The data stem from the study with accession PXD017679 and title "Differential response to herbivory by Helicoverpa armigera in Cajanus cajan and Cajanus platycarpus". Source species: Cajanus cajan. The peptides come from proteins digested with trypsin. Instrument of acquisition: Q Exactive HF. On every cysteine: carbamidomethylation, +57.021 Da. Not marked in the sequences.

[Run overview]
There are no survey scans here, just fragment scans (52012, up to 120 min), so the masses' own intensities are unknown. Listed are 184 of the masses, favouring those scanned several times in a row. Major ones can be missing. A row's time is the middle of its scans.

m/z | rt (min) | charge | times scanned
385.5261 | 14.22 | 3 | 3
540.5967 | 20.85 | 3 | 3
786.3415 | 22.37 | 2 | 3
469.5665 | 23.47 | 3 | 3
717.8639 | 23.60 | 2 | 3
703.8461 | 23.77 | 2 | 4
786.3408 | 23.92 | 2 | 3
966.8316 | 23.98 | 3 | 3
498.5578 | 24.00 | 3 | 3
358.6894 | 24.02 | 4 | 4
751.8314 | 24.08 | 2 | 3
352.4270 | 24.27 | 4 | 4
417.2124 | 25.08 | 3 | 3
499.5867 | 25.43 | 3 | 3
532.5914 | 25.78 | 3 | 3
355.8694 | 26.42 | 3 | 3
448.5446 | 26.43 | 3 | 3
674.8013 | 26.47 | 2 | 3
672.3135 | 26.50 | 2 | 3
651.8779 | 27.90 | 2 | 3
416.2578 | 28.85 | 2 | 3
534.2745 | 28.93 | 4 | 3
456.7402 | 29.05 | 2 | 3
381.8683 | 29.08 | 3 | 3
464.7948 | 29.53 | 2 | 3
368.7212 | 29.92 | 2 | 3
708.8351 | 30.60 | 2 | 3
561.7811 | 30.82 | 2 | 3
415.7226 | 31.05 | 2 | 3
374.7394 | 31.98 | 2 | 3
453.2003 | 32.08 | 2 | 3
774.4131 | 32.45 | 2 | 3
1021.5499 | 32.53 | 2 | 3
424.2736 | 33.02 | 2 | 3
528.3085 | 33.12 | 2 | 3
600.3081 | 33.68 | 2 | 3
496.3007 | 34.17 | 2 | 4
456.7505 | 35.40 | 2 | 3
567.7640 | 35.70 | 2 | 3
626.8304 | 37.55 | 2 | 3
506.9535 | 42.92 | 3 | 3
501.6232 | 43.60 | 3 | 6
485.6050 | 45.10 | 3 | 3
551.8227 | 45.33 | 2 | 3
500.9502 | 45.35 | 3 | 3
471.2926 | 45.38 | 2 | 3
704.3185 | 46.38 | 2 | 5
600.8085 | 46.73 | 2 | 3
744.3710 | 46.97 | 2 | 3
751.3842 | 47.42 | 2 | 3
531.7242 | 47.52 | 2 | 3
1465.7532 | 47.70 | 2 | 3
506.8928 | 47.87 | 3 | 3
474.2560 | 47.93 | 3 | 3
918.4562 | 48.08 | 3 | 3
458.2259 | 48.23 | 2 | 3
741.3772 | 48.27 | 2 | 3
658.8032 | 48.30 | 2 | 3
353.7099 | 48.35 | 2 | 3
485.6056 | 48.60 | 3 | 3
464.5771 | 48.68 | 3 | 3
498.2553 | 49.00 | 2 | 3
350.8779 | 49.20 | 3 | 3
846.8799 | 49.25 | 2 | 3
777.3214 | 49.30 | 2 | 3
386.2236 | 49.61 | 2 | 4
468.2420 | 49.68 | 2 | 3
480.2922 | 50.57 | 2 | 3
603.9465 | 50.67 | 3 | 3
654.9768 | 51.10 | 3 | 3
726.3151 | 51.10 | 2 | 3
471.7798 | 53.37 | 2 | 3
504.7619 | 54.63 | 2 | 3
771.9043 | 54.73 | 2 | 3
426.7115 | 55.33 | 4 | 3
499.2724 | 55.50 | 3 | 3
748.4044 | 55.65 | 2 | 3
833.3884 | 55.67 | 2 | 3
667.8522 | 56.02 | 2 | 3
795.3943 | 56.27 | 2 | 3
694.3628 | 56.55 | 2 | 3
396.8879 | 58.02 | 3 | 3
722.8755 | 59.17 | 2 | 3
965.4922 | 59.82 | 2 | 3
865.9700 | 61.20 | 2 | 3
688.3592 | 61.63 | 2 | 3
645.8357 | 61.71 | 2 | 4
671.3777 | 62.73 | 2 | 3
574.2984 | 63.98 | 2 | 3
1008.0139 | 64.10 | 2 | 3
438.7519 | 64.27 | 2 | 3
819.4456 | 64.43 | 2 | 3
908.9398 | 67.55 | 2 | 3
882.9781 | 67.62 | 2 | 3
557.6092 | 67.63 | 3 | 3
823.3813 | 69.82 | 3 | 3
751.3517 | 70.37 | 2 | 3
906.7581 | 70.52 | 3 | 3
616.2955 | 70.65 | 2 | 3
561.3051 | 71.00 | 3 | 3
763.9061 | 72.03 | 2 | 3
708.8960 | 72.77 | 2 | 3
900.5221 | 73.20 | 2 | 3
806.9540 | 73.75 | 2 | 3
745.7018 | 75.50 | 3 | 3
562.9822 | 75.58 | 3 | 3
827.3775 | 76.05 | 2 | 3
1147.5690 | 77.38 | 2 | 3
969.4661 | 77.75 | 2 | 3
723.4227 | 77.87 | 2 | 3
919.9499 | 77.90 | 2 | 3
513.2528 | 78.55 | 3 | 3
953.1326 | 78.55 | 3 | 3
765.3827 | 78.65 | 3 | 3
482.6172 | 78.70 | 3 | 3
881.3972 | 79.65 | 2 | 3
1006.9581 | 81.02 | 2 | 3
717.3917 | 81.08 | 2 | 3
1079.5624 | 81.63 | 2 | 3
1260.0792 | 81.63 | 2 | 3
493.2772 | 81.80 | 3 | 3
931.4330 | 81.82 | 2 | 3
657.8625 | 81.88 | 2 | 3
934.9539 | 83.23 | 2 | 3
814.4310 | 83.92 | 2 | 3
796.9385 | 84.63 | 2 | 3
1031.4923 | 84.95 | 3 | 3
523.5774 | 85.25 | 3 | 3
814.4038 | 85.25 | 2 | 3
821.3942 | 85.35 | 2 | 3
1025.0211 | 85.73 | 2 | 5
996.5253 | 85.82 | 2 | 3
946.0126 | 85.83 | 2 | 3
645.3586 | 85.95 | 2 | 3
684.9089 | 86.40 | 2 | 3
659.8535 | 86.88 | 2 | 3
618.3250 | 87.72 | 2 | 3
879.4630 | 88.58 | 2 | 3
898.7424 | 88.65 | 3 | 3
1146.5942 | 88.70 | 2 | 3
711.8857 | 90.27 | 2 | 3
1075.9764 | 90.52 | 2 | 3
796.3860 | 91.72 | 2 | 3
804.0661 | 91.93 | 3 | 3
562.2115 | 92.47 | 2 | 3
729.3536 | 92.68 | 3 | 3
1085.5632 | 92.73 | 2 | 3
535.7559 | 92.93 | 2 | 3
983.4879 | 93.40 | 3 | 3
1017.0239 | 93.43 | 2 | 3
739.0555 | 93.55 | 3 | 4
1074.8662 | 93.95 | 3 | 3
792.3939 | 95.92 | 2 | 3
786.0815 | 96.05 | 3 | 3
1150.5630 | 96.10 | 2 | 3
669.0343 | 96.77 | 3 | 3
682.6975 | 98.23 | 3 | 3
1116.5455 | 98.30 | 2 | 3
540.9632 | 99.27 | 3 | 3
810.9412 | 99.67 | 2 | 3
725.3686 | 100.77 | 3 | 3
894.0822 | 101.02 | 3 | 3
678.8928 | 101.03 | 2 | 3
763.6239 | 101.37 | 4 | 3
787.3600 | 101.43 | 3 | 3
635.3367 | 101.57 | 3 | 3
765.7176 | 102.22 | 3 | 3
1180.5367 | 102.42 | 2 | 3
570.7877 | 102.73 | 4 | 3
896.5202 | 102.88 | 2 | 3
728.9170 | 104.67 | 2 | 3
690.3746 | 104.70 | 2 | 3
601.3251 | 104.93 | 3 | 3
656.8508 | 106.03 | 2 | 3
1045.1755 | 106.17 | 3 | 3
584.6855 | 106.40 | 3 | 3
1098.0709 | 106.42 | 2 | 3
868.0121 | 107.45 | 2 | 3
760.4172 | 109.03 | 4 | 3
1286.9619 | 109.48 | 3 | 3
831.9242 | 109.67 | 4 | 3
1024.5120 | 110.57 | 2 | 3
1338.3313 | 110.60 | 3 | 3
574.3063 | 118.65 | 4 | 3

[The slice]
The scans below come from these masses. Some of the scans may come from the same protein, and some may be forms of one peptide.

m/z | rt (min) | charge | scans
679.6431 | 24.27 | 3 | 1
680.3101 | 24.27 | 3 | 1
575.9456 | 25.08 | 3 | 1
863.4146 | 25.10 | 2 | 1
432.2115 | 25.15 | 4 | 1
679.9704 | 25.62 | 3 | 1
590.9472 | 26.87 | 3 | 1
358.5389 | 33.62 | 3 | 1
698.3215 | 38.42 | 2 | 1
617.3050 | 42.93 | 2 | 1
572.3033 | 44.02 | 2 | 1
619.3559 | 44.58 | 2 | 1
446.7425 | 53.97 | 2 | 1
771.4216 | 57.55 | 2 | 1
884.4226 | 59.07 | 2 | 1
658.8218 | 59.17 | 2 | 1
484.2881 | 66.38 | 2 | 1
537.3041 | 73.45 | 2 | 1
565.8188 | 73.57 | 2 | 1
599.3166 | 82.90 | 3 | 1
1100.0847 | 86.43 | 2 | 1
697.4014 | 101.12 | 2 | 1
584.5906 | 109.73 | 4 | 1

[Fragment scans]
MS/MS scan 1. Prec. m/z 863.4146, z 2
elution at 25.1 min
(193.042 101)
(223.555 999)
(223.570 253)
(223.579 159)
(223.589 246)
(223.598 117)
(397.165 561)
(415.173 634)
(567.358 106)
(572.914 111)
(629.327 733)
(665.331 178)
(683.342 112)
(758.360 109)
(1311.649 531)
Proposed sequence: NYHPDVNKEPGAEQK 60%
Protein: Chaperone protein dnaJ (KK1_029010, A0A151S382), if the peptide is right
Assigned peaks: b3-H2O (397.165); b3 (415.173); y6 (629.327); y7 (758.360); y12 (1311.649)

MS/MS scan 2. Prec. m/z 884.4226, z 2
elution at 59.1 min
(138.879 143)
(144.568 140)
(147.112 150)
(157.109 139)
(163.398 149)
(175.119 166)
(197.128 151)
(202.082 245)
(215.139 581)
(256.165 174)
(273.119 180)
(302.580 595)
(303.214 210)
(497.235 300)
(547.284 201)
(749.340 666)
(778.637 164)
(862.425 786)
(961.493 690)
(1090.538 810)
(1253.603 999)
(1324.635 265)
Proposed sequence: EISNAYEVLSDDEKR 99%
Protein: Chaperone protein dnaJ (KK1_029010, A0A151S382)
Assigned peaks: y1-H2O (157.109); y1 (175.119); int SN (202.082); a2 (215.139); int SNA (273.119); y2 (303.214); b5-H2O (497.235); y4 (547.284); y6 (749.340); y7 (862.425); y8 (961.493); y9 (1090.538); y10 (1253.603); y11 (1324.635)

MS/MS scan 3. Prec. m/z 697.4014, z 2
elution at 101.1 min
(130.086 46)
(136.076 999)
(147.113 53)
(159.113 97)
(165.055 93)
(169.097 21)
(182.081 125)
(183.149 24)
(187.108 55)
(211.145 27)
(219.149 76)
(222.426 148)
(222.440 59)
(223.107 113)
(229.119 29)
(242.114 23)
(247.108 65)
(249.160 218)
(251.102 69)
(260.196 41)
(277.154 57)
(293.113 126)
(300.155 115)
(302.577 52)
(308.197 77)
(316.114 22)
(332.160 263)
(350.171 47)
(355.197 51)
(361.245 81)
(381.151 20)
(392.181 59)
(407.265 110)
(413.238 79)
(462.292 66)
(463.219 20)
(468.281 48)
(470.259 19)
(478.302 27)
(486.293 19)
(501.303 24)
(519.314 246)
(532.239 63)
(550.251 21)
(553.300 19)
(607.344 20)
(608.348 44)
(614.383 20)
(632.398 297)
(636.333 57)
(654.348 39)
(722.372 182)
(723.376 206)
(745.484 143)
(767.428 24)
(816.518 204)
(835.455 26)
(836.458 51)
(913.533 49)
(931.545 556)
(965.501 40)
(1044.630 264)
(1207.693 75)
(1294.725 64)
Proposed sequence: VSYIDAILGTTIK 99%
Protein: Chaperone protein dnaJ (KK1_029010, A0A151S382)
Assigned peaks: y1-NH3 (130.086); immonium Y (136.076); y1 (147.113); a2 (159.113); b2-H2O (169.097); b2 (187.108); int SY-CO (223.107); int ID (229.119); int YI-CO (249.160); int SY (251.102); y2 (260.196); int YI (277.154); int IDA (300.155); b3-H2O (332.160); b3 (350.171); y3 (361.245); int YID (392.181); int IDAI (413.238); y4 (462.292); int YIDA (463.219); y5-H2O (501.303); y5 (519.314); y6-H2O (614.383); y6 (632.398); y7 (745.484); y8 (816.518); y9-H2O (913.533); y9 (931.545); y10 (1044.630); y11 (1207.693); y12 (1294.725)

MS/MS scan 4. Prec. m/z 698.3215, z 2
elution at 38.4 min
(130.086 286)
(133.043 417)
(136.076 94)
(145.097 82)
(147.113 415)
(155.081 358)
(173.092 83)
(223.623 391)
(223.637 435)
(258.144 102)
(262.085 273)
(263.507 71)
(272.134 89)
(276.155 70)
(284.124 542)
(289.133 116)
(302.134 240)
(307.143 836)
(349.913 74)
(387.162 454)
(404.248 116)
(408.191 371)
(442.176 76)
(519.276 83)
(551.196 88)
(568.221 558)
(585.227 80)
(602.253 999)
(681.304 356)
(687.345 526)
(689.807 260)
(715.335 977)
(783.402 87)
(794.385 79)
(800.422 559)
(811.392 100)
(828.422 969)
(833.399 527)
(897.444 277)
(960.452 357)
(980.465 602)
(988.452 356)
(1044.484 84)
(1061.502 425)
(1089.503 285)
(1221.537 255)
Proposed sequence: RDDTNILCTCK 99%
Protein: Chaperone protein dnaJ (KK1_029010, A0A151S382)
Assigned peaks: y1-NH3 (130.086); immonium C(cam) (133.043); y1 (147.113); int CT (262.085); b2 (272.134); y2-H2O (289.133); y2 (307.143); b3 (387.162); y3 (408.191); y4-NH3 (551.196); y4 (568.221); b5-NH3 (585.227); b5 (602.253); y5 (681.304); a6 (687.345); p-NH3++ (689.807); b6 (715.335); y6 (794.385); a7 (800.422); b7-NH3 (811.392); b7 (828.422); a8 (960.452); b8 (988.452); a9 (1061.502); b9 (1089.503)

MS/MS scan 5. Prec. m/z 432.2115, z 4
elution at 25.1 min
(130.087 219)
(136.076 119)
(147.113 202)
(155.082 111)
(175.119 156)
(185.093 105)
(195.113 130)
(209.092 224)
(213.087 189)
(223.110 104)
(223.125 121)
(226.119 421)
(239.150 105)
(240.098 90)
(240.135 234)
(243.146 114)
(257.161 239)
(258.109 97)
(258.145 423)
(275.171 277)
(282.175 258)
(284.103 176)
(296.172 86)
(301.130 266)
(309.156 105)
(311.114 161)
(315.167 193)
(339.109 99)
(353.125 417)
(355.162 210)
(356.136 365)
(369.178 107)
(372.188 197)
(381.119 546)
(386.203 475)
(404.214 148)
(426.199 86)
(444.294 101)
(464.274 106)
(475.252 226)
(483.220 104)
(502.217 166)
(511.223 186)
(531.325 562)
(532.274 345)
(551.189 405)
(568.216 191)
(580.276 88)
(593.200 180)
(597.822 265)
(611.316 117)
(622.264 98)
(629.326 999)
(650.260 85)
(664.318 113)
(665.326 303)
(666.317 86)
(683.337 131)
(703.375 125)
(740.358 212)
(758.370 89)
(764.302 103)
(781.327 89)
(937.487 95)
Proposed sequence: NYHPDVNKEPGAEQK 99%
Protein: Chaperone protein dnaJ (KK1_029010, A0A151S382)
Assigned peaks: y1-NH3 (130.087); immonium Y (136.076); y1 (147.113); int PGA (226.119); int GAE-H2O (240.098); y2-H2O (257.161); int GAE (258.109); y2-NH3 (258.145); y2 (275.171); y6++ (315.167); int EPGA (355.162); int NKE (372.188); y3-H2O (386.203); y3 (404.214); int PDVN (426.199); y4 (475.252); int PGAEQ (483.220); y5 (532.274); y6-H2O (611.316); y6 (629.326); int PDVNKE (683.337); y7-H2O (740.358); y7 (758.370)

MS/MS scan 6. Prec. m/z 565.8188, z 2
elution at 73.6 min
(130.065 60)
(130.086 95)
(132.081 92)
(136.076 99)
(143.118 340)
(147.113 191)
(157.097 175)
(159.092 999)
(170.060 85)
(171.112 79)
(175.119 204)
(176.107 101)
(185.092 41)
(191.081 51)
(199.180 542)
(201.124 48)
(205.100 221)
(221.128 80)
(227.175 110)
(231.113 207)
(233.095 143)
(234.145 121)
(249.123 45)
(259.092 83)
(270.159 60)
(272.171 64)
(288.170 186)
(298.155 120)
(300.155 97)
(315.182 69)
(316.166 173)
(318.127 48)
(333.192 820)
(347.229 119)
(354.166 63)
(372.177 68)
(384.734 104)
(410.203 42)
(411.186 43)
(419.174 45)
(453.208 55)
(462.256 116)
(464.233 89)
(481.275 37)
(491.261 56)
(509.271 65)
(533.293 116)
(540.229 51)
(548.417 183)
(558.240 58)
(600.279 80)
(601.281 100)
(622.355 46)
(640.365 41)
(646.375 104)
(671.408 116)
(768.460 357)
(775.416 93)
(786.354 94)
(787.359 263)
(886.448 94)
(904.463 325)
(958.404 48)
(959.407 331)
Proposed sequence: LIEELADLSK 99%
Protein: Chaperone protein dnaJ (KK1_029010, A0A151S382)
Assigned peaks: y1-NH3 (130.086); y1 (147.113); a2 (199.180); b2 (227.175); y2 (234.145); int LAD (300.155); y6-NH3++ (315.182); y3 (347.229); int IEE-H2O (354.166); int IEE (372.177); y4 (462.256); y9++ (509.271); y5 (533.293); y6 (646.375); y7 (775.416); y8-H2O (886.448); y8 (904.463)
Apparently also in the isolation window: AVGDWFYDR [z=2] - b2 (171.112); y1 (175.119); y3 (453.208); y4 (600.279); y5 (786.354); y7 (958.404)

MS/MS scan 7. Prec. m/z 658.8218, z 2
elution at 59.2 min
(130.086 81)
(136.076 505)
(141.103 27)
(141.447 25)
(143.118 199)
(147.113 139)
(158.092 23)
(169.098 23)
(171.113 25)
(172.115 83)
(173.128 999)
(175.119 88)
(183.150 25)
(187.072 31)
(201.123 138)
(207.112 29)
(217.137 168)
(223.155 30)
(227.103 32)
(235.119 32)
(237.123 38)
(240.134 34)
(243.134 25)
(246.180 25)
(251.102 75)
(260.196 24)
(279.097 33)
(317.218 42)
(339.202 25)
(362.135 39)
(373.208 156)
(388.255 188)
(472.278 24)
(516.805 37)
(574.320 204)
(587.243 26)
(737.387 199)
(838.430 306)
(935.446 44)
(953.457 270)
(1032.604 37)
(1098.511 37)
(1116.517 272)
Proposed sequence: SIYDTYGEAGLK 99%
Protein: a variant or close relative of Chaperone protein dnaJ (KK1_029010, A0A151S382)
Assigned peaks: y1-NH3 (130.086); immonium Y (136.076); int GL-CO (143.118); y1 (147.113); int GL (171.113); a2 (173.128); int GE (187.072); b2 (201.123); int YD-CO (251.102); y2 (260.196); int YD (279.097); y3 (317.218); y4 (388.255); y6 (574.320); y7 (737.387); y8 (838.430); y9-H2O (935.446); y9 (953.457); y10-H2O (1098.511); y10 (1116.517)

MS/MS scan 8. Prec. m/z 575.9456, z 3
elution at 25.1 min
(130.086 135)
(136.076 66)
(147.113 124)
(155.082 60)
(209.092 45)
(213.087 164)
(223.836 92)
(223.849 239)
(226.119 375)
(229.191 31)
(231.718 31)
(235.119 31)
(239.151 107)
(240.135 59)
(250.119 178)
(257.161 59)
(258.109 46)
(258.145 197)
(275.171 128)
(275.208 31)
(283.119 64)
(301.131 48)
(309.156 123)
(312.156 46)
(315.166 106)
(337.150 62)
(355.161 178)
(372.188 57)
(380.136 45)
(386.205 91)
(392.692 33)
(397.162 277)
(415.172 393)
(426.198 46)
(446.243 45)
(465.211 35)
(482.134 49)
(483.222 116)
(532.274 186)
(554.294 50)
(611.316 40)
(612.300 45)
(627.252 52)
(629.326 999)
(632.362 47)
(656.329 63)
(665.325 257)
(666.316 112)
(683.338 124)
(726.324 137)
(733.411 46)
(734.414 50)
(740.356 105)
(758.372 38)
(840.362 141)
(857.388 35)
The same neutral mass as scan 5, in a different charge state and at about the same time. Recurring here: that scan's y1, y2, y5, y6, y6++ and y7.
Proposed sequence: NYHPDVNKEPGAEQK 99%
Protein: Chaperone protein dnaJ (KK1_029010, A0A151S382)
Assigned peaks: y1-NH3 (130.086); immonium Y (136.076); y1 (147.113); int PG (155.082); int PD (213.087); int PGA (226.119); int HP (235.119); a2 (250.119); y2-H2O (257.161); int EQ (258.109); y2-NH3 (258.145); y2 (275.171); int YH (301.131); int PDV (312.156); y6++ (315.166); int EPGA (355.161); int NKE (372.188); y3-H2O (386.205); b3-H2O (397.162); b3 (415.172); int PDVN (426.198); int PGAEQ (483.222); y5 (532.274); int PDVNK (554.294); y6-H2O (611.316); y6-NH3 (612.300); b5 (627.252); y6 (629.326); y12++ (656.329); int PDVNKE (683.338); b6 (726.324); y7-H2O (740.356); y7 (758.372); b7 (840.362)

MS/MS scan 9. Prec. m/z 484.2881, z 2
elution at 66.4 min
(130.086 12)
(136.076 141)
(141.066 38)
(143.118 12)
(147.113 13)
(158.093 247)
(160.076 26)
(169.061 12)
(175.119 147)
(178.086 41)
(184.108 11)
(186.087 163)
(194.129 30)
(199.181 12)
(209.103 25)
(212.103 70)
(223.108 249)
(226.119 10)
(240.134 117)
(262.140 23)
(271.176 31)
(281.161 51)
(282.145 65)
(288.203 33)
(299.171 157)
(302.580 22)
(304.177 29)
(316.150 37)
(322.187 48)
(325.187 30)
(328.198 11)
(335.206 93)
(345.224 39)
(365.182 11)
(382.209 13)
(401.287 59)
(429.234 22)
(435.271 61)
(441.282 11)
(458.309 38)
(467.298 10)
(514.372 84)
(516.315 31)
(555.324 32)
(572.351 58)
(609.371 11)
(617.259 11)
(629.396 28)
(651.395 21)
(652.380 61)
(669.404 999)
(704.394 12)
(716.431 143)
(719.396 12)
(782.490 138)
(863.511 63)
Proposed sequence: NALPNLGLR 99%
Protein: Peroxidase (KK1_001912, A0A151SLM2)
Assigned peaks: a2 (158.093); b2-NH3 (169.061); y1 (175.119); int PN-CO (184.108); b2 (186.087); int PN (212.103); a3 (271.176); b3-H2O (281.161); b3-NH3 (282.145); y2 (288.203); b3 (299.171); int LPN (325.187); y3-NH3 (328.198); y6++ (335.206); y3 (345.224); int PNLG (382.209); y4-NH3 (441.282); y4 (458.309); y5-NH3 (555.324); y5 (572.351); y6-NH3 (652.380); y6 (669.404); y7 (782.490)

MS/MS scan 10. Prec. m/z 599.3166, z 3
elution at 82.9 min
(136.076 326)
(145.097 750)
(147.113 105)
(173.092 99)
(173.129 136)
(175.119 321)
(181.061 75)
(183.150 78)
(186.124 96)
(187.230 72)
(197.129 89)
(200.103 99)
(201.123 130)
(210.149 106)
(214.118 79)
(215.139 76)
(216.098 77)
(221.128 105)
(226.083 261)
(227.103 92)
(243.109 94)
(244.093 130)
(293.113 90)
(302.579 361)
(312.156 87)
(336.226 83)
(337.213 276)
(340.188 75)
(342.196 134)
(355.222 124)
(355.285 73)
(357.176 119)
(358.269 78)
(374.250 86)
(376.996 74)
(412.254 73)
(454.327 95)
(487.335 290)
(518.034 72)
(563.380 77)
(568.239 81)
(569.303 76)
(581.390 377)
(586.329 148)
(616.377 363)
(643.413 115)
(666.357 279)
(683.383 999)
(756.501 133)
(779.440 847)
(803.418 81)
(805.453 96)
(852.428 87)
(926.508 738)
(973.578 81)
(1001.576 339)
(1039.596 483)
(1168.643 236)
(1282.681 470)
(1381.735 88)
Proposed sequence: TAQNVNELFYEIAKR 99%
Protein: Ras-related protein RHN1 (KK1_016107, A0A151T3L3)
Assigned peaks: immonium Y (136.076); a2 (145.097); b2 (173.092); y1 (175.119); int NV-CO (186.124); int AQ (200.103); int NV (214.118); int NE-CO (216.098); int NE-H2O (226.083); int QN (243.109); int NE (244.093); int YE (293.113); int NEL (357.176); y3 (374.250); y4 (487.335); y5 (616.377); y6 (779.440); y13-H2O++ (803.418); b8-H2O (852.428); y7 (926.508); y8 (1039.596); y9 (1168.643); y10 (1282.681); y11 (1381.735)

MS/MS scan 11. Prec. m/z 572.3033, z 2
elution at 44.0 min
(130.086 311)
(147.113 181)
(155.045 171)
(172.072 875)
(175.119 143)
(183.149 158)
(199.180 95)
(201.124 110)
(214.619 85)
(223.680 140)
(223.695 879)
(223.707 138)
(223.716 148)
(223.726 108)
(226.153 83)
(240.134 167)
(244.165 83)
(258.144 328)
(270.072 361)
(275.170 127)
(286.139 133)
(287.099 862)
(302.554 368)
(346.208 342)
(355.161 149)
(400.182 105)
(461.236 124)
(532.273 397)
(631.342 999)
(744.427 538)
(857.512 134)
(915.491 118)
Proposed sequence: NGDLIVADAQK 99%
Protein: Adipocyte plasma membrane-associated protein (KK1_031688, A0A151RVZ7)
Assigned peaks: y1-NH3 (130.086); y1 (147.113); b2-NH3 (155.045); b2 (172.072); y2-NH3 (258.144); b3-NH3 (270.072); y2 (275.170); int GDL (286.139); b3 (287.099); y3 (346.208); b4 (400.182); y4 (461.236); y5 (532.273); y6 (631.342); y7 (744.427); y8 (857.512)

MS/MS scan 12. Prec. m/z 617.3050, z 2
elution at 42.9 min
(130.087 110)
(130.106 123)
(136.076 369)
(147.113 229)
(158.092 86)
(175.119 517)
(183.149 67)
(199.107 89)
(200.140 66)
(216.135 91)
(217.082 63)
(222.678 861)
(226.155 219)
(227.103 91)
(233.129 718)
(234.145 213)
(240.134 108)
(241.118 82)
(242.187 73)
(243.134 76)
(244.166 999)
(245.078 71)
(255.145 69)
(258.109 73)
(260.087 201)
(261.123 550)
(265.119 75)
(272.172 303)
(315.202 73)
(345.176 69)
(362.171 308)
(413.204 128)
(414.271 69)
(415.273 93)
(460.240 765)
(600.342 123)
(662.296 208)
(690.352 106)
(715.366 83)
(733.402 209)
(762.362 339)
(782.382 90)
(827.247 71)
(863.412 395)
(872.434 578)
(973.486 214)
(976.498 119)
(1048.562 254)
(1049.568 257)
Proposed sequence: unknown

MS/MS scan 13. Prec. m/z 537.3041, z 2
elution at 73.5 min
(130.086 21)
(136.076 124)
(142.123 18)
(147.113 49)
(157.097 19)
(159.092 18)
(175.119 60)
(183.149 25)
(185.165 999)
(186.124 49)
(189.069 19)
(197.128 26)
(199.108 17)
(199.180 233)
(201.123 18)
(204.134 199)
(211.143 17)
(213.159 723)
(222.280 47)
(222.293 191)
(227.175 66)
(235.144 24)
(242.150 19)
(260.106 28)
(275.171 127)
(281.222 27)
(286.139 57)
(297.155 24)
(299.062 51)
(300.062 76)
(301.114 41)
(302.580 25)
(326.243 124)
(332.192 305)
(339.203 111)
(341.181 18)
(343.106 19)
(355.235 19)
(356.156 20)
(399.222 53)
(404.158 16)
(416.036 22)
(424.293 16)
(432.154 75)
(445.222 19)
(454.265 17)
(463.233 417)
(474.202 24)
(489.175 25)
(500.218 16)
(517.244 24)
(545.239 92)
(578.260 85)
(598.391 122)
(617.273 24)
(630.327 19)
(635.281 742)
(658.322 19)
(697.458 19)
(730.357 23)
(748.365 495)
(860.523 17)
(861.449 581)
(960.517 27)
Proposed sequence: LVLLGDMGAGK 99%
Protein: Ras-related protein RHN1 (KK1_016107, A0A151T3L3)
Assigned peaks: y1-NH3 (130.086); y1 (147.113); a2 (185.165); y2-H2O (186.124); int MG (189.069); int LL-CO (199.180); y2 (204.134); b2 (213.159); int LL (227.175); int MGA (260.106); y3 (275.171); int LGD (286.139); b3 (326.243); y4 (332.192); int LLGD (399.222); y5 (463.233); y6 (578.260); y7-H2O (617.273); y7 (635.281); y8-H2O (730.357); y8 (748.365); y9 (861.449); y10 (960.517)

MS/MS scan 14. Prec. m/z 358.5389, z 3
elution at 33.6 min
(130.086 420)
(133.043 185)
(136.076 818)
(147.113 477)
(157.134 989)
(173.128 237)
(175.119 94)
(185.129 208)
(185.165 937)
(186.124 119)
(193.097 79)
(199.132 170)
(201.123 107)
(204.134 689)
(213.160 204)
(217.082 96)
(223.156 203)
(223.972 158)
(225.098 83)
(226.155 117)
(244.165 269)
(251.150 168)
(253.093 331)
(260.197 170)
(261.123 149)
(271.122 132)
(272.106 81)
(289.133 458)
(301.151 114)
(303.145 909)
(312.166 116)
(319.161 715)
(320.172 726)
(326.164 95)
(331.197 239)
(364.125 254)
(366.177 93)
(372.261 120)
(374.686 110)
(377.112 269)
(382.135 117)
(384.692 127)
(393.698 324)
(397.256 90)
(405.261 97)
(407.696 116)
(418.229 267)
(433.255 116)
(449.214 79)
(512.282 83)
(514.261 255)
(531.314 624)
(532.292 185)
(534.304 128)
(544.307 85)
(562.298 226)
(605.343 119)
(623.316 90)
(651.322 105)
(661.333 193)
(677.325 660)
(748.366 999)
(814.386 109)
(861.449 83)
The same neutral mass as scan 13, at another charge, but 40 min earlier. The peaks in common include scan 13's b2, y1, y2, y8 and y9.
Proposed sequence: LVLLGDMGAGK 90%
Protein: Ras-related protein RHN1 (KK1_016107, A0A151T3L3)
Assigned peaks: y1-NH3 (130.086); y1 (147.113); a2 (185.165); y2-H2O (186.124); y2 (204.134); b2 (213.160); y8-NH3++ (366.177); y8++ (374.686); y8 (748.366); y9 (861.449)
Apparently also in the isolation window: YRIEDHLK [z=3] - y2 (260.197); b2 (320.172); y3 (397.256); b3 (433.255); y4 (512.282); b4 (562.298); b5 (677.325); b6 (814.386)

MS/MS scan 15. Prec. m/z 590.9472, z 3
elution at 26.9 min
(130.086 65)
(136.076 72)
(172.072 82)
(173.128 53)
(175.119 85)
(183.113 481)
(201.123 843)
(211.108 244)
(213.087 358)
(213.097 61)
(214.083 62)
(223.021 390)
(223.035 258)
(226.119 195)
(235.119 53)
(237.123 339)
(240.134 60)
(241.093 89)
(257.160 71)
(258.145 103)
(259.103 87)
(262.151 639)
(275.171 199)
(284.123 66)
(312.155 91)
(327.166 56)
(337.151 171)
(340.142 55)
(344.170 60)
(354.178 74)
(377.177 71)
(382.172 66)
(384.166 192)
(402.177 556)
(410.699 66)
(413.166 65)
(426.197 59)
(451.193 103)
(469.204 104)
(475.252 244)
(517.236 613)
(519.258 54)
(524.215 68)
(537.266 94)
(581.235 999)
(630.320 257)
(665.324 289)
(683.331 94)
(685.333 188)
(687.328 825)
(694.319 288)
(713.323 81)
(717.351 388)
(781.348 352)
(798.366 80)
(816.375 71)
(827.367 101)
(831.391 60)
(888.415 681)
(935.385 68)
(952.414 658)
Proposed sequence: TYHPDVNKEPDAEQK 95%
Protein: a variant or close relative of Chaperone protein dnaJ (KK1_029010, A0A151S382)
Assigned peaks: y1-NH3 (130.086); immonium Y (136.076); a2 (237.123); y2-H2O (257.160); y2-NH3 (258.145); y2 (275.171); int PDA (284.123); int PDV (312.155); y6++ (344.170); b3-H2O (384.166); b3 (402.177); int EPDA (413.166); int PDVN (426.197); y4 (475.252); int PDVNKE (683.331); y12++ (685.333); y6 (687.328); b6 (713.323); y7-H2O (798.366); y7 (816.375); b7 (827.367)

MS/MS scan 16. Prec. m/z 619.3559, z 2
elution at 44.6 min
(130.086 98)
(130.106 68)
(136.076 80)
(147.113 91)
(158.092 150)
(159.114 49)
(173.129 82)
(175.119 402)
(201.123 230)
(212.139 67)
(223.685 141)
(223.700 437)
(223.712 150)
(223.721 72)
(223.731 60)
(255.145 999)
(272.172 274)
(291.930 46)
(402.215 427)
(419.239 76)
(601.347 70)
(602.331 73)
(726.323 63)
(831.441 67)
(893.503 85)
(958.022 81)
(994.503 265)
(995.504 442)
Proposed sequence: unidentified

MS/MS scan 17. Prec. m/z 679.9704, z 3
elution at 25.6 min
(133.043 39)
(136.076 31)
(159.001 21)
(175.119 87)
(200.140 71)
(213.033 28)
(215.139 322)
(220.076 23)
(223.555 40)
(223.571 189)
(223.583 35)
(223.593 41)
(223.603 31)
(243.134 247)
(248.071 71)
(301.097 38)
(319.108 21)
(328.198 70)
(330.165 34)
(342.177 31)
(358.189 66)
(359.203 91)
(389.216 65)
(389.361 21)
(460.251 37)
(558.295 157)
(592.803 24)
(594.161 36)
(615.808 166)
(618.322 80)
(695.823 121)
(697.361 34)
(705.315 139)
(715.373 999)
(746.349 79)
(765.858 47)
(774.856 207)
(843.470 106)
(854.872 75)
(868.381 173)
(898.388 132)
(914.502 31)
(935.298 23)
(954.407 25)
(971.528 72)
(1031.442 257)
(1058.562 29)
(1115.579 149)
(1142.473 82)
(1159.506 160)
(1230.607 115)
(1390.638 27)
Proposed sequence: LESCGTCN[Deamidated]GSGAKPGTTPSR 99%
Protein: Chaperone protein dnaJ (KK1_029010, A0A151S382)
Assigned peaks: immonium C(cam) (133.043); y1 (175.119); int AK (200.140); a2 (215.139); int SC-CO (220.076); b2 (243.134); int SC (248.071); int CGT-H2O (301.097); int CGT (319.108); b3 (330.165); y3-NH3 (342.177); y7++ (358.189); y3 (359.203); y4 (460.251); y12++ (558.295); y13++ (615.808); y6 (618.322); y14++ (695.823); y7-H2O (697.361); y7 (715.373); y15++ (746.349); y16-H2O++ (765.858); y16++ (774.856); y8 (843.470); y17++ (854.872); y18++ (898.388); y9 (914.502); y10 (971.528); y11 (1058.562); y12 (1115.579); y13 (1230.607); y14 (1390.638)

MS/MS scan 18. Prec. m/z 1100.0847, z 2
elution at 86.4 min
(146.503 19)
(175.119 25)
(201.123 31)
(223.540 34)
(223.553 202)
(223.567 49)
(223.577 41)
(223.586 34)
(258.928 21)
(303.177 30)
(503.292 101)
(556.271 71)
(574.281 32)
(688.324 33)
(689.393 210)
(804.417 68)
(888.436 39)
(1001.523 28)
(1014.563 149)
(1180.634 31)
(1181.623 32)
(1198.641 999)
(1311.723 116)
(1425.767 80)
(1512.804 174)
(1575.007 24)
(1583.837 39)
Proposed sequence: ISLSSQASNLPSPLDSVSIQR 99%
Protein: Peroxidase (KK1_001912, A0A151SLM2)
Assigned peaks: y1 (175.119); b2 (201.123); y2 (303.177); y4 (503.292); y6 (689.393); y7 (804.417); b9 (888.436); b10 (1001.523); y9 (1014.563); y11-H2O (1180.634); y11-NH3 (1181.623); y11 (1198.641); y12 (1311.723); y13 (1425.767); y14 (1512.804); y15 (1583.837)

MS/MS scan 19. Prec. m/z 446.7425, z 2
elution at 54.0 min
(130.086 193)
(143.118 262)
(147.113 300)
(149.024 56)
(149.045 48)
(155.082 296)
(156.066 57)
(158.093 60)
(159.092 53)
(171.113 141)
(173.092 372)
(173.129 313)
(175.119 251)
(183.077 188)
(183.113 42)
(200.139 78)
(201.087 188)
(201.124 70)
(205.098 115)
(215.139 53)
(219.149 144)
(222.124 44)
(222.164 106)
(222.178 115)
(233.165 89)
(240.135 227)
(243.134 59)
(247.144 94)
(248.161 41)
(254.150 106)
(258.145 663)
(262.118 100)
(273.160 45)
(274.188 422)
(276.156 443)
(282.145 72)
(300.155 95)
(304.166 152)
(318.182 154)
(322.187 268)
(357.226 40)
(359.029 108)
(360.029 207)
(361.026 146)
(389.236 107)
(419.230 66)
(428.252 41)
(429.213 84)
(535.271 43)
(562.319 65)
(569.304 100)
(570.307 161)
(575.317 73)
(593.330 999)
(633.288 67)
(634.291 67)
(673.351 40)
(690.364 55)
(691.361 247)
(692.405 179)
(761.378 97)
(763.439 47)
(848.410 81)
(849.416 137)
Proposed sequence: EAVFGIEK 99%
Protein: Chaperone protein dnaJ (KK1_029010, A0A151S382)
Assigned peaks: y1-NH3 (130.086); int AV-CO (143.118); y1 (147.113); int AV (171.113); a2 (173.092); b2-H2O (183.077); b2 (201.087); int FG (205.098); int IE-CO (215.139); int VF-CO (219.149); int IE (243.134); int VF (247.144); y2-H2O (258.145); y2 (276.156); b3-H2O (282.145); b3 (300.155); int VFG (304.166); int AVF (318.182); y3 (389.236); y4-H2O (428.252); b4-H2O (429.213); y5-H2O (575.317); y5 (593.330); y6 (692.405); y7 (763.439)

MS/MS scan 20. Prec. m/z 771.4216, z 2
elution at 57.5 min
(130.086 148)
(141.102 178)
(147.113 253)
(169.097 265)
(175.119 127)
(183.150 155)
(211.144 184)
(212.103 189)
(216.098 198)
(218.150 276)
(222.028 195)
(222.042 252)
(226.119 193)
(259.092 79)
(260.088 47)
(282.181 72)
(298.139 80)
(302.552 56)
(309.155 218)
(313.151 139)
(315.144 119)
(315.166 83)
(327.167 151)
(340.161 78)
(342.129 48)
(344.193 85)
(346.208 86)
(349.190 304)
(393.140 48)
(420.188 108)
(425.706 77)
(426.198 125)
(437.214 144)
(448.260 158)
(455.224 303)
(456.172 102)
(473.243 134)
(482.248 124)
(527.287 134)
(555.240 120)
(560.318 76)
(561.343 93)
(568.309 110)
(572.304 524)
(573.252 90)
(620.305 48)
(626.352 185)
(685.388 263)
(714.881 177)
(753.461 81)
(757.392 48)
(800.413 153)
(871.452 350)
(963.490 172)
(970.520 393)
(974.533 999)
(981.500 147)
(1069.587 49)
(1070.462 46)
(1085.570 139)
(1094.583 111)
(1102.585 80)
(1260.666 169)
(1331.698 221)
Proposed sequence: IPAGTQPNTTLVMAK 99%
Protein: Chaperone protein dnaJ (KK1_029010, A0A151S382)
Assigned peaks: y1-NH3 (130.086); y1 (147.113); a2 (183.150); b2 (211.144); y2 (218.150); int PAG (226.119); b3 (282.181); int TQP-H2O (309.155); int PNT (313.151); int TQP (327.167); int QPN (340.161); y3 (349.190); y4 (448.260); int PAGTQ (455.224); y5 (561.343); b6 (568.309); int PNTTLV (626.352); y14++ (714.881); b10-H2O (963.490); y9 (974.533); b10 (981.500); y10-NH3 (1085.570); b11 (1094.583); y10 (1102.585); y12 (1260.666); y13 (1331.698)
Apparently also in the isolation window: EETNVVADLPEAQK [z=2] - b2 (259.092); y3 (346.208); y5 (572.304); b5 (573.252); y6 (685.388); y7 (800.413); y8 (871.452); y9 (970.520); y10 (1069.587)

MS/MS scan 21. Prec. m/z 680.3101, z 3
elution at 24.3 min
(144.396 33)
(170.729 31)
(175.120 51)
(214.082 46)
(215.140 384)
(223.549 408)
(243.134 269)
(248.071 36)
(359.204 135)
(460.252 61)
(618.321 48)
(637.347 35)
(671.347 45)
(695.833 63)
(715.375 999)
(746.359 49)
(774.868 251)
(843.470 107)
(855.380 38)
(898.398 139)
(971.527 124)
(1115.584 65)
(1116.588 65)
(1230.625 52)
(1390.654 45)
Proposed sequence: LESCGTCN[Deamidated]GSGAKPGTTPSR picked at isotope +1 90%
Protein: Chaperone protein dnaJ (KK1_029010, A0A151S382)
Assigned peaks: y1 (175.120); a2 (215.140); b2 (243.134); int SC (248.071); y3 (359.204); y4 (460.252); y6 (618.321); y14++ (695.833); y7 (715.375); y15++ (746.359); y16++ (774.868); y8 (843.470); y18++ (898.398); y10 (971.527); y12 (1115.584); y12 isotope (1116.588); y13 (1230.625); y14 (1390.654)

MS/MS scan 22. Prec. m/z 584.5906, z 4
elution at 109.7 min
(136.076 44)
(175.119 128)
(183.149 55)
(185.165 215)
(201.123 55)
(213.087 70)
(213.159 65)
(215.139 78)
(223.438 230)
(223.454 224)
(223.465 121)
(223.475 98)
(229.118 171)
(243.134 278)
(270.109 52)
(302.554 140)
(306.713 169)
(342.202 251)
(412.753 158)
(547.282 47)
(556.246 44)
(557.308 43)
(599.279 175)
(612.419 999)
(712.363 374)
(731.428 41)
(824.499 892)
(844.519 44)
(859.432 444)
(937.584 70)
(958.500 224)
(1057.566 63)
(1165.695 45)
Proposed sequence: KGGSPGDLFVVIEVIPDPVLKR 90%
Protein: Chaperone protein dnaJ (KK1_029010, A0A151S382)
Assigned peaks: y1 (175.119); int VI-CO (185.165); int DL-CO (201.123); int PD (213.087); int VI (213.159); int IE-CO (215.139); int DL (229.118); int IE (243.134); int PGD (270.109); y5++ (306.713); int VIE (342.202); y7++ (412.753); b7 (599.279); y5 (612.419); b8 (712.363); y7 (824.499); b9 (859.432); y8 (937.584); b10 (958.500); b11 (1057.566); y10 (1165.695)

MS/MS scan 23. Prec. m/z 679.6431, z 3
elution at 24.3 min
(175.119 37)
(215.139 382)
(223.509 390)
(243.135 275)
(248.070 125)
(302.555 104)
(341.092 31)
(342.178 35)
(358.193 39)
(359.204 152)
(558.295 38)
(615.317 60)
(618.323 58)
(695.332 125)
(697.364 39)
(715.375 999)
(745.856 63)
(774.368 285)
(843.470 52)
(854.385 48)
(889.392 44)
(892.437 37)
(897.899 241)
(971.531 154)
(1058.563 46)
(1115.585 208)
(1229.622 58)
Against scan 17, the neutral mass is about 0.98 Da lighter. Recurring here: that scan's y6, y7, y7++, y8, y10, y11, y12 and y12++. Moved by the same mass, divided by the ion's charge: that scan's y13 to 1229.622, y13++ to 615.317, y14++ to 695.332, y15++ to 745.856, y16++ to 774.368.
Proposed sequence: LESCGTCNGSGAKPGTTPSR 99%
Protein: Chaperone protein dnaJ (KK1_029010, A0A151S382)
Assigned peaks: y1 (175.119); a2 (215.139); b2 (243.135); int SC (248.070); y3-NH3 (342.178); y7++ (358.193); y3 (359.204); y12++ (558.295); y13++ (615.317); y6 (618.323); y14++ (695.332); y7-H2O (697.364); y7 (715.375); y15++ (745.856); y16++ (774.368); y8 (843.470); y17++ (854.385); y18-NH3++ (889.392); y18++ (897.899); y10 (971.531); y11 (1058.563); y12 (1115.585); y13 (1229.622)

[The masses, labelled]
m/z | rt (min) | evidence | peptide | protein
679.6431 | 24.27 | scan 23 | LESCGTCNGSGAKPGTTPSR | Chaperone protein dnaJ (A0A151S382)
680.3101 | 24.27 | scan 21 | LESCGTCN[Deamidated]GSGAKPGTTPSR picked at isotope +1 | Chaperone protein dnaJ (A0A151S382)
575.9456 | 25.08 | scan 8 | NYHPDVNKEPGAEQK | Chaperone protein dnaJ (A0A151S382)
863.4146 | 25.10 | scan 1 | NYHPDVNKEPGAEQK (uncertain) | Chaperone protein dnaJ (A0A151S382), if the peptide is right
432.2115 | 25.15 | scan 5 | NYHPDVNKEPGAEQK | Chaperone protein dnaJ (A0A151S382)
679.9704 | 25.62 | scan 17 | LESCGTCN[Deamidated]GSGAKPGTTPSR | Chaperone protein dnaJ (A0A151S382)
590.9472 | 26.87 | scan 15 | TYHPDVNKEPDAEQK | a variant or close relative of Chaperone protein dnaJ (A0A151S382)
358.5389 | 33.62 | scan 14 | LVLLGDMGAGK | Ras-related protein RHN1 (A0A151T3L3)
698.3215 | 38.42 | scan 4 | RDDTNILCTCK | Chaperone protein dnaJ (A0A151S382)
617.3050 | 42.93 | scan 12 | unassigned | -
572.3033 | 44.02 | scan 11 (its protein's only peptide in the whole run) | NGDLIVADAQK | Adipocyte plasma membrane-associated protein (A0A151RVZ7) (rests on one peptide)
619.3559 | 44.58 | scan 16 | unassigned | -
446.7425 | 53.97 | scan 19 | EAVFGIEK | Chaperone protein dnaJ (A0A151S382)
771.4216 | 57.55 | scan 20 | IPAGTQPNTTLVMAK | Chaperone protein dnaJ (A0A151S382)
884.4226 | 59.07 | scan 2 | EISNAYEVLSDDEKR | Chaperone protein dnaJ (A0A151S382)
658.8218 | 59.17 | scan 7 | SIYDTYGEAGLK | a variant or close relative of Chaperone protein dnaJ (A0A151S382)
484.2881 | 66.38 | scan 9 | NALPNLGLR | Peroxidase (A0A151SLM2)
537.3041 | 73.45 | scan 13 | LVLLGDMGAGK | Ras-related protein RHN1 (A0A151T3L3)
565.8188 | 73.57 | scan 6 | LIEELADLSK | Chaperone protein dnaJ (A0A151S382)
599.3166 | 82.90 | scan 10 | TAQNVNELFYEIAKR | Ras-related protein RHN1 (A0A151T3L3)
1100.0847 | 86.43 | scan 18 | ISLSSQASNLPSPLDSVSIQR | Peroxidase (A0A151SLM2)
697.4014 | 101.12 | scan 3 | VSYIDAILGTTIK | Chaperone protein dnaJ (A0A151S382)
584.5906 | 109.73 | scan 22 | KGGSPGDLFVVIEVIPDPVLKR | Chaperone protein dnaJ (A0A151S382)

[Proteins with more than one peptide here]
- Scans 2, 3, 4, 5, 6, 7, 8, 15, 17, 19, 20, 21, 22 and 23: 11 peptides of Chaperone protein dnaJ (KK1_029010, A0A151S382) or of its close relatives. Scan 1 may belong here too.
- Scans 9 and 18: 2 peptides of Peroxidase (KK1_001912, A0A151SLM2). These scans cover residues 82-90 and 143-163 of its 320 residues.
- Scans 10, 13 and 14: 2 peptides of Ras-related protein RHN1 (KK1_016107, A0A151T3L3). These scans cover residues 13-23 and 156-170 of its 199 residues.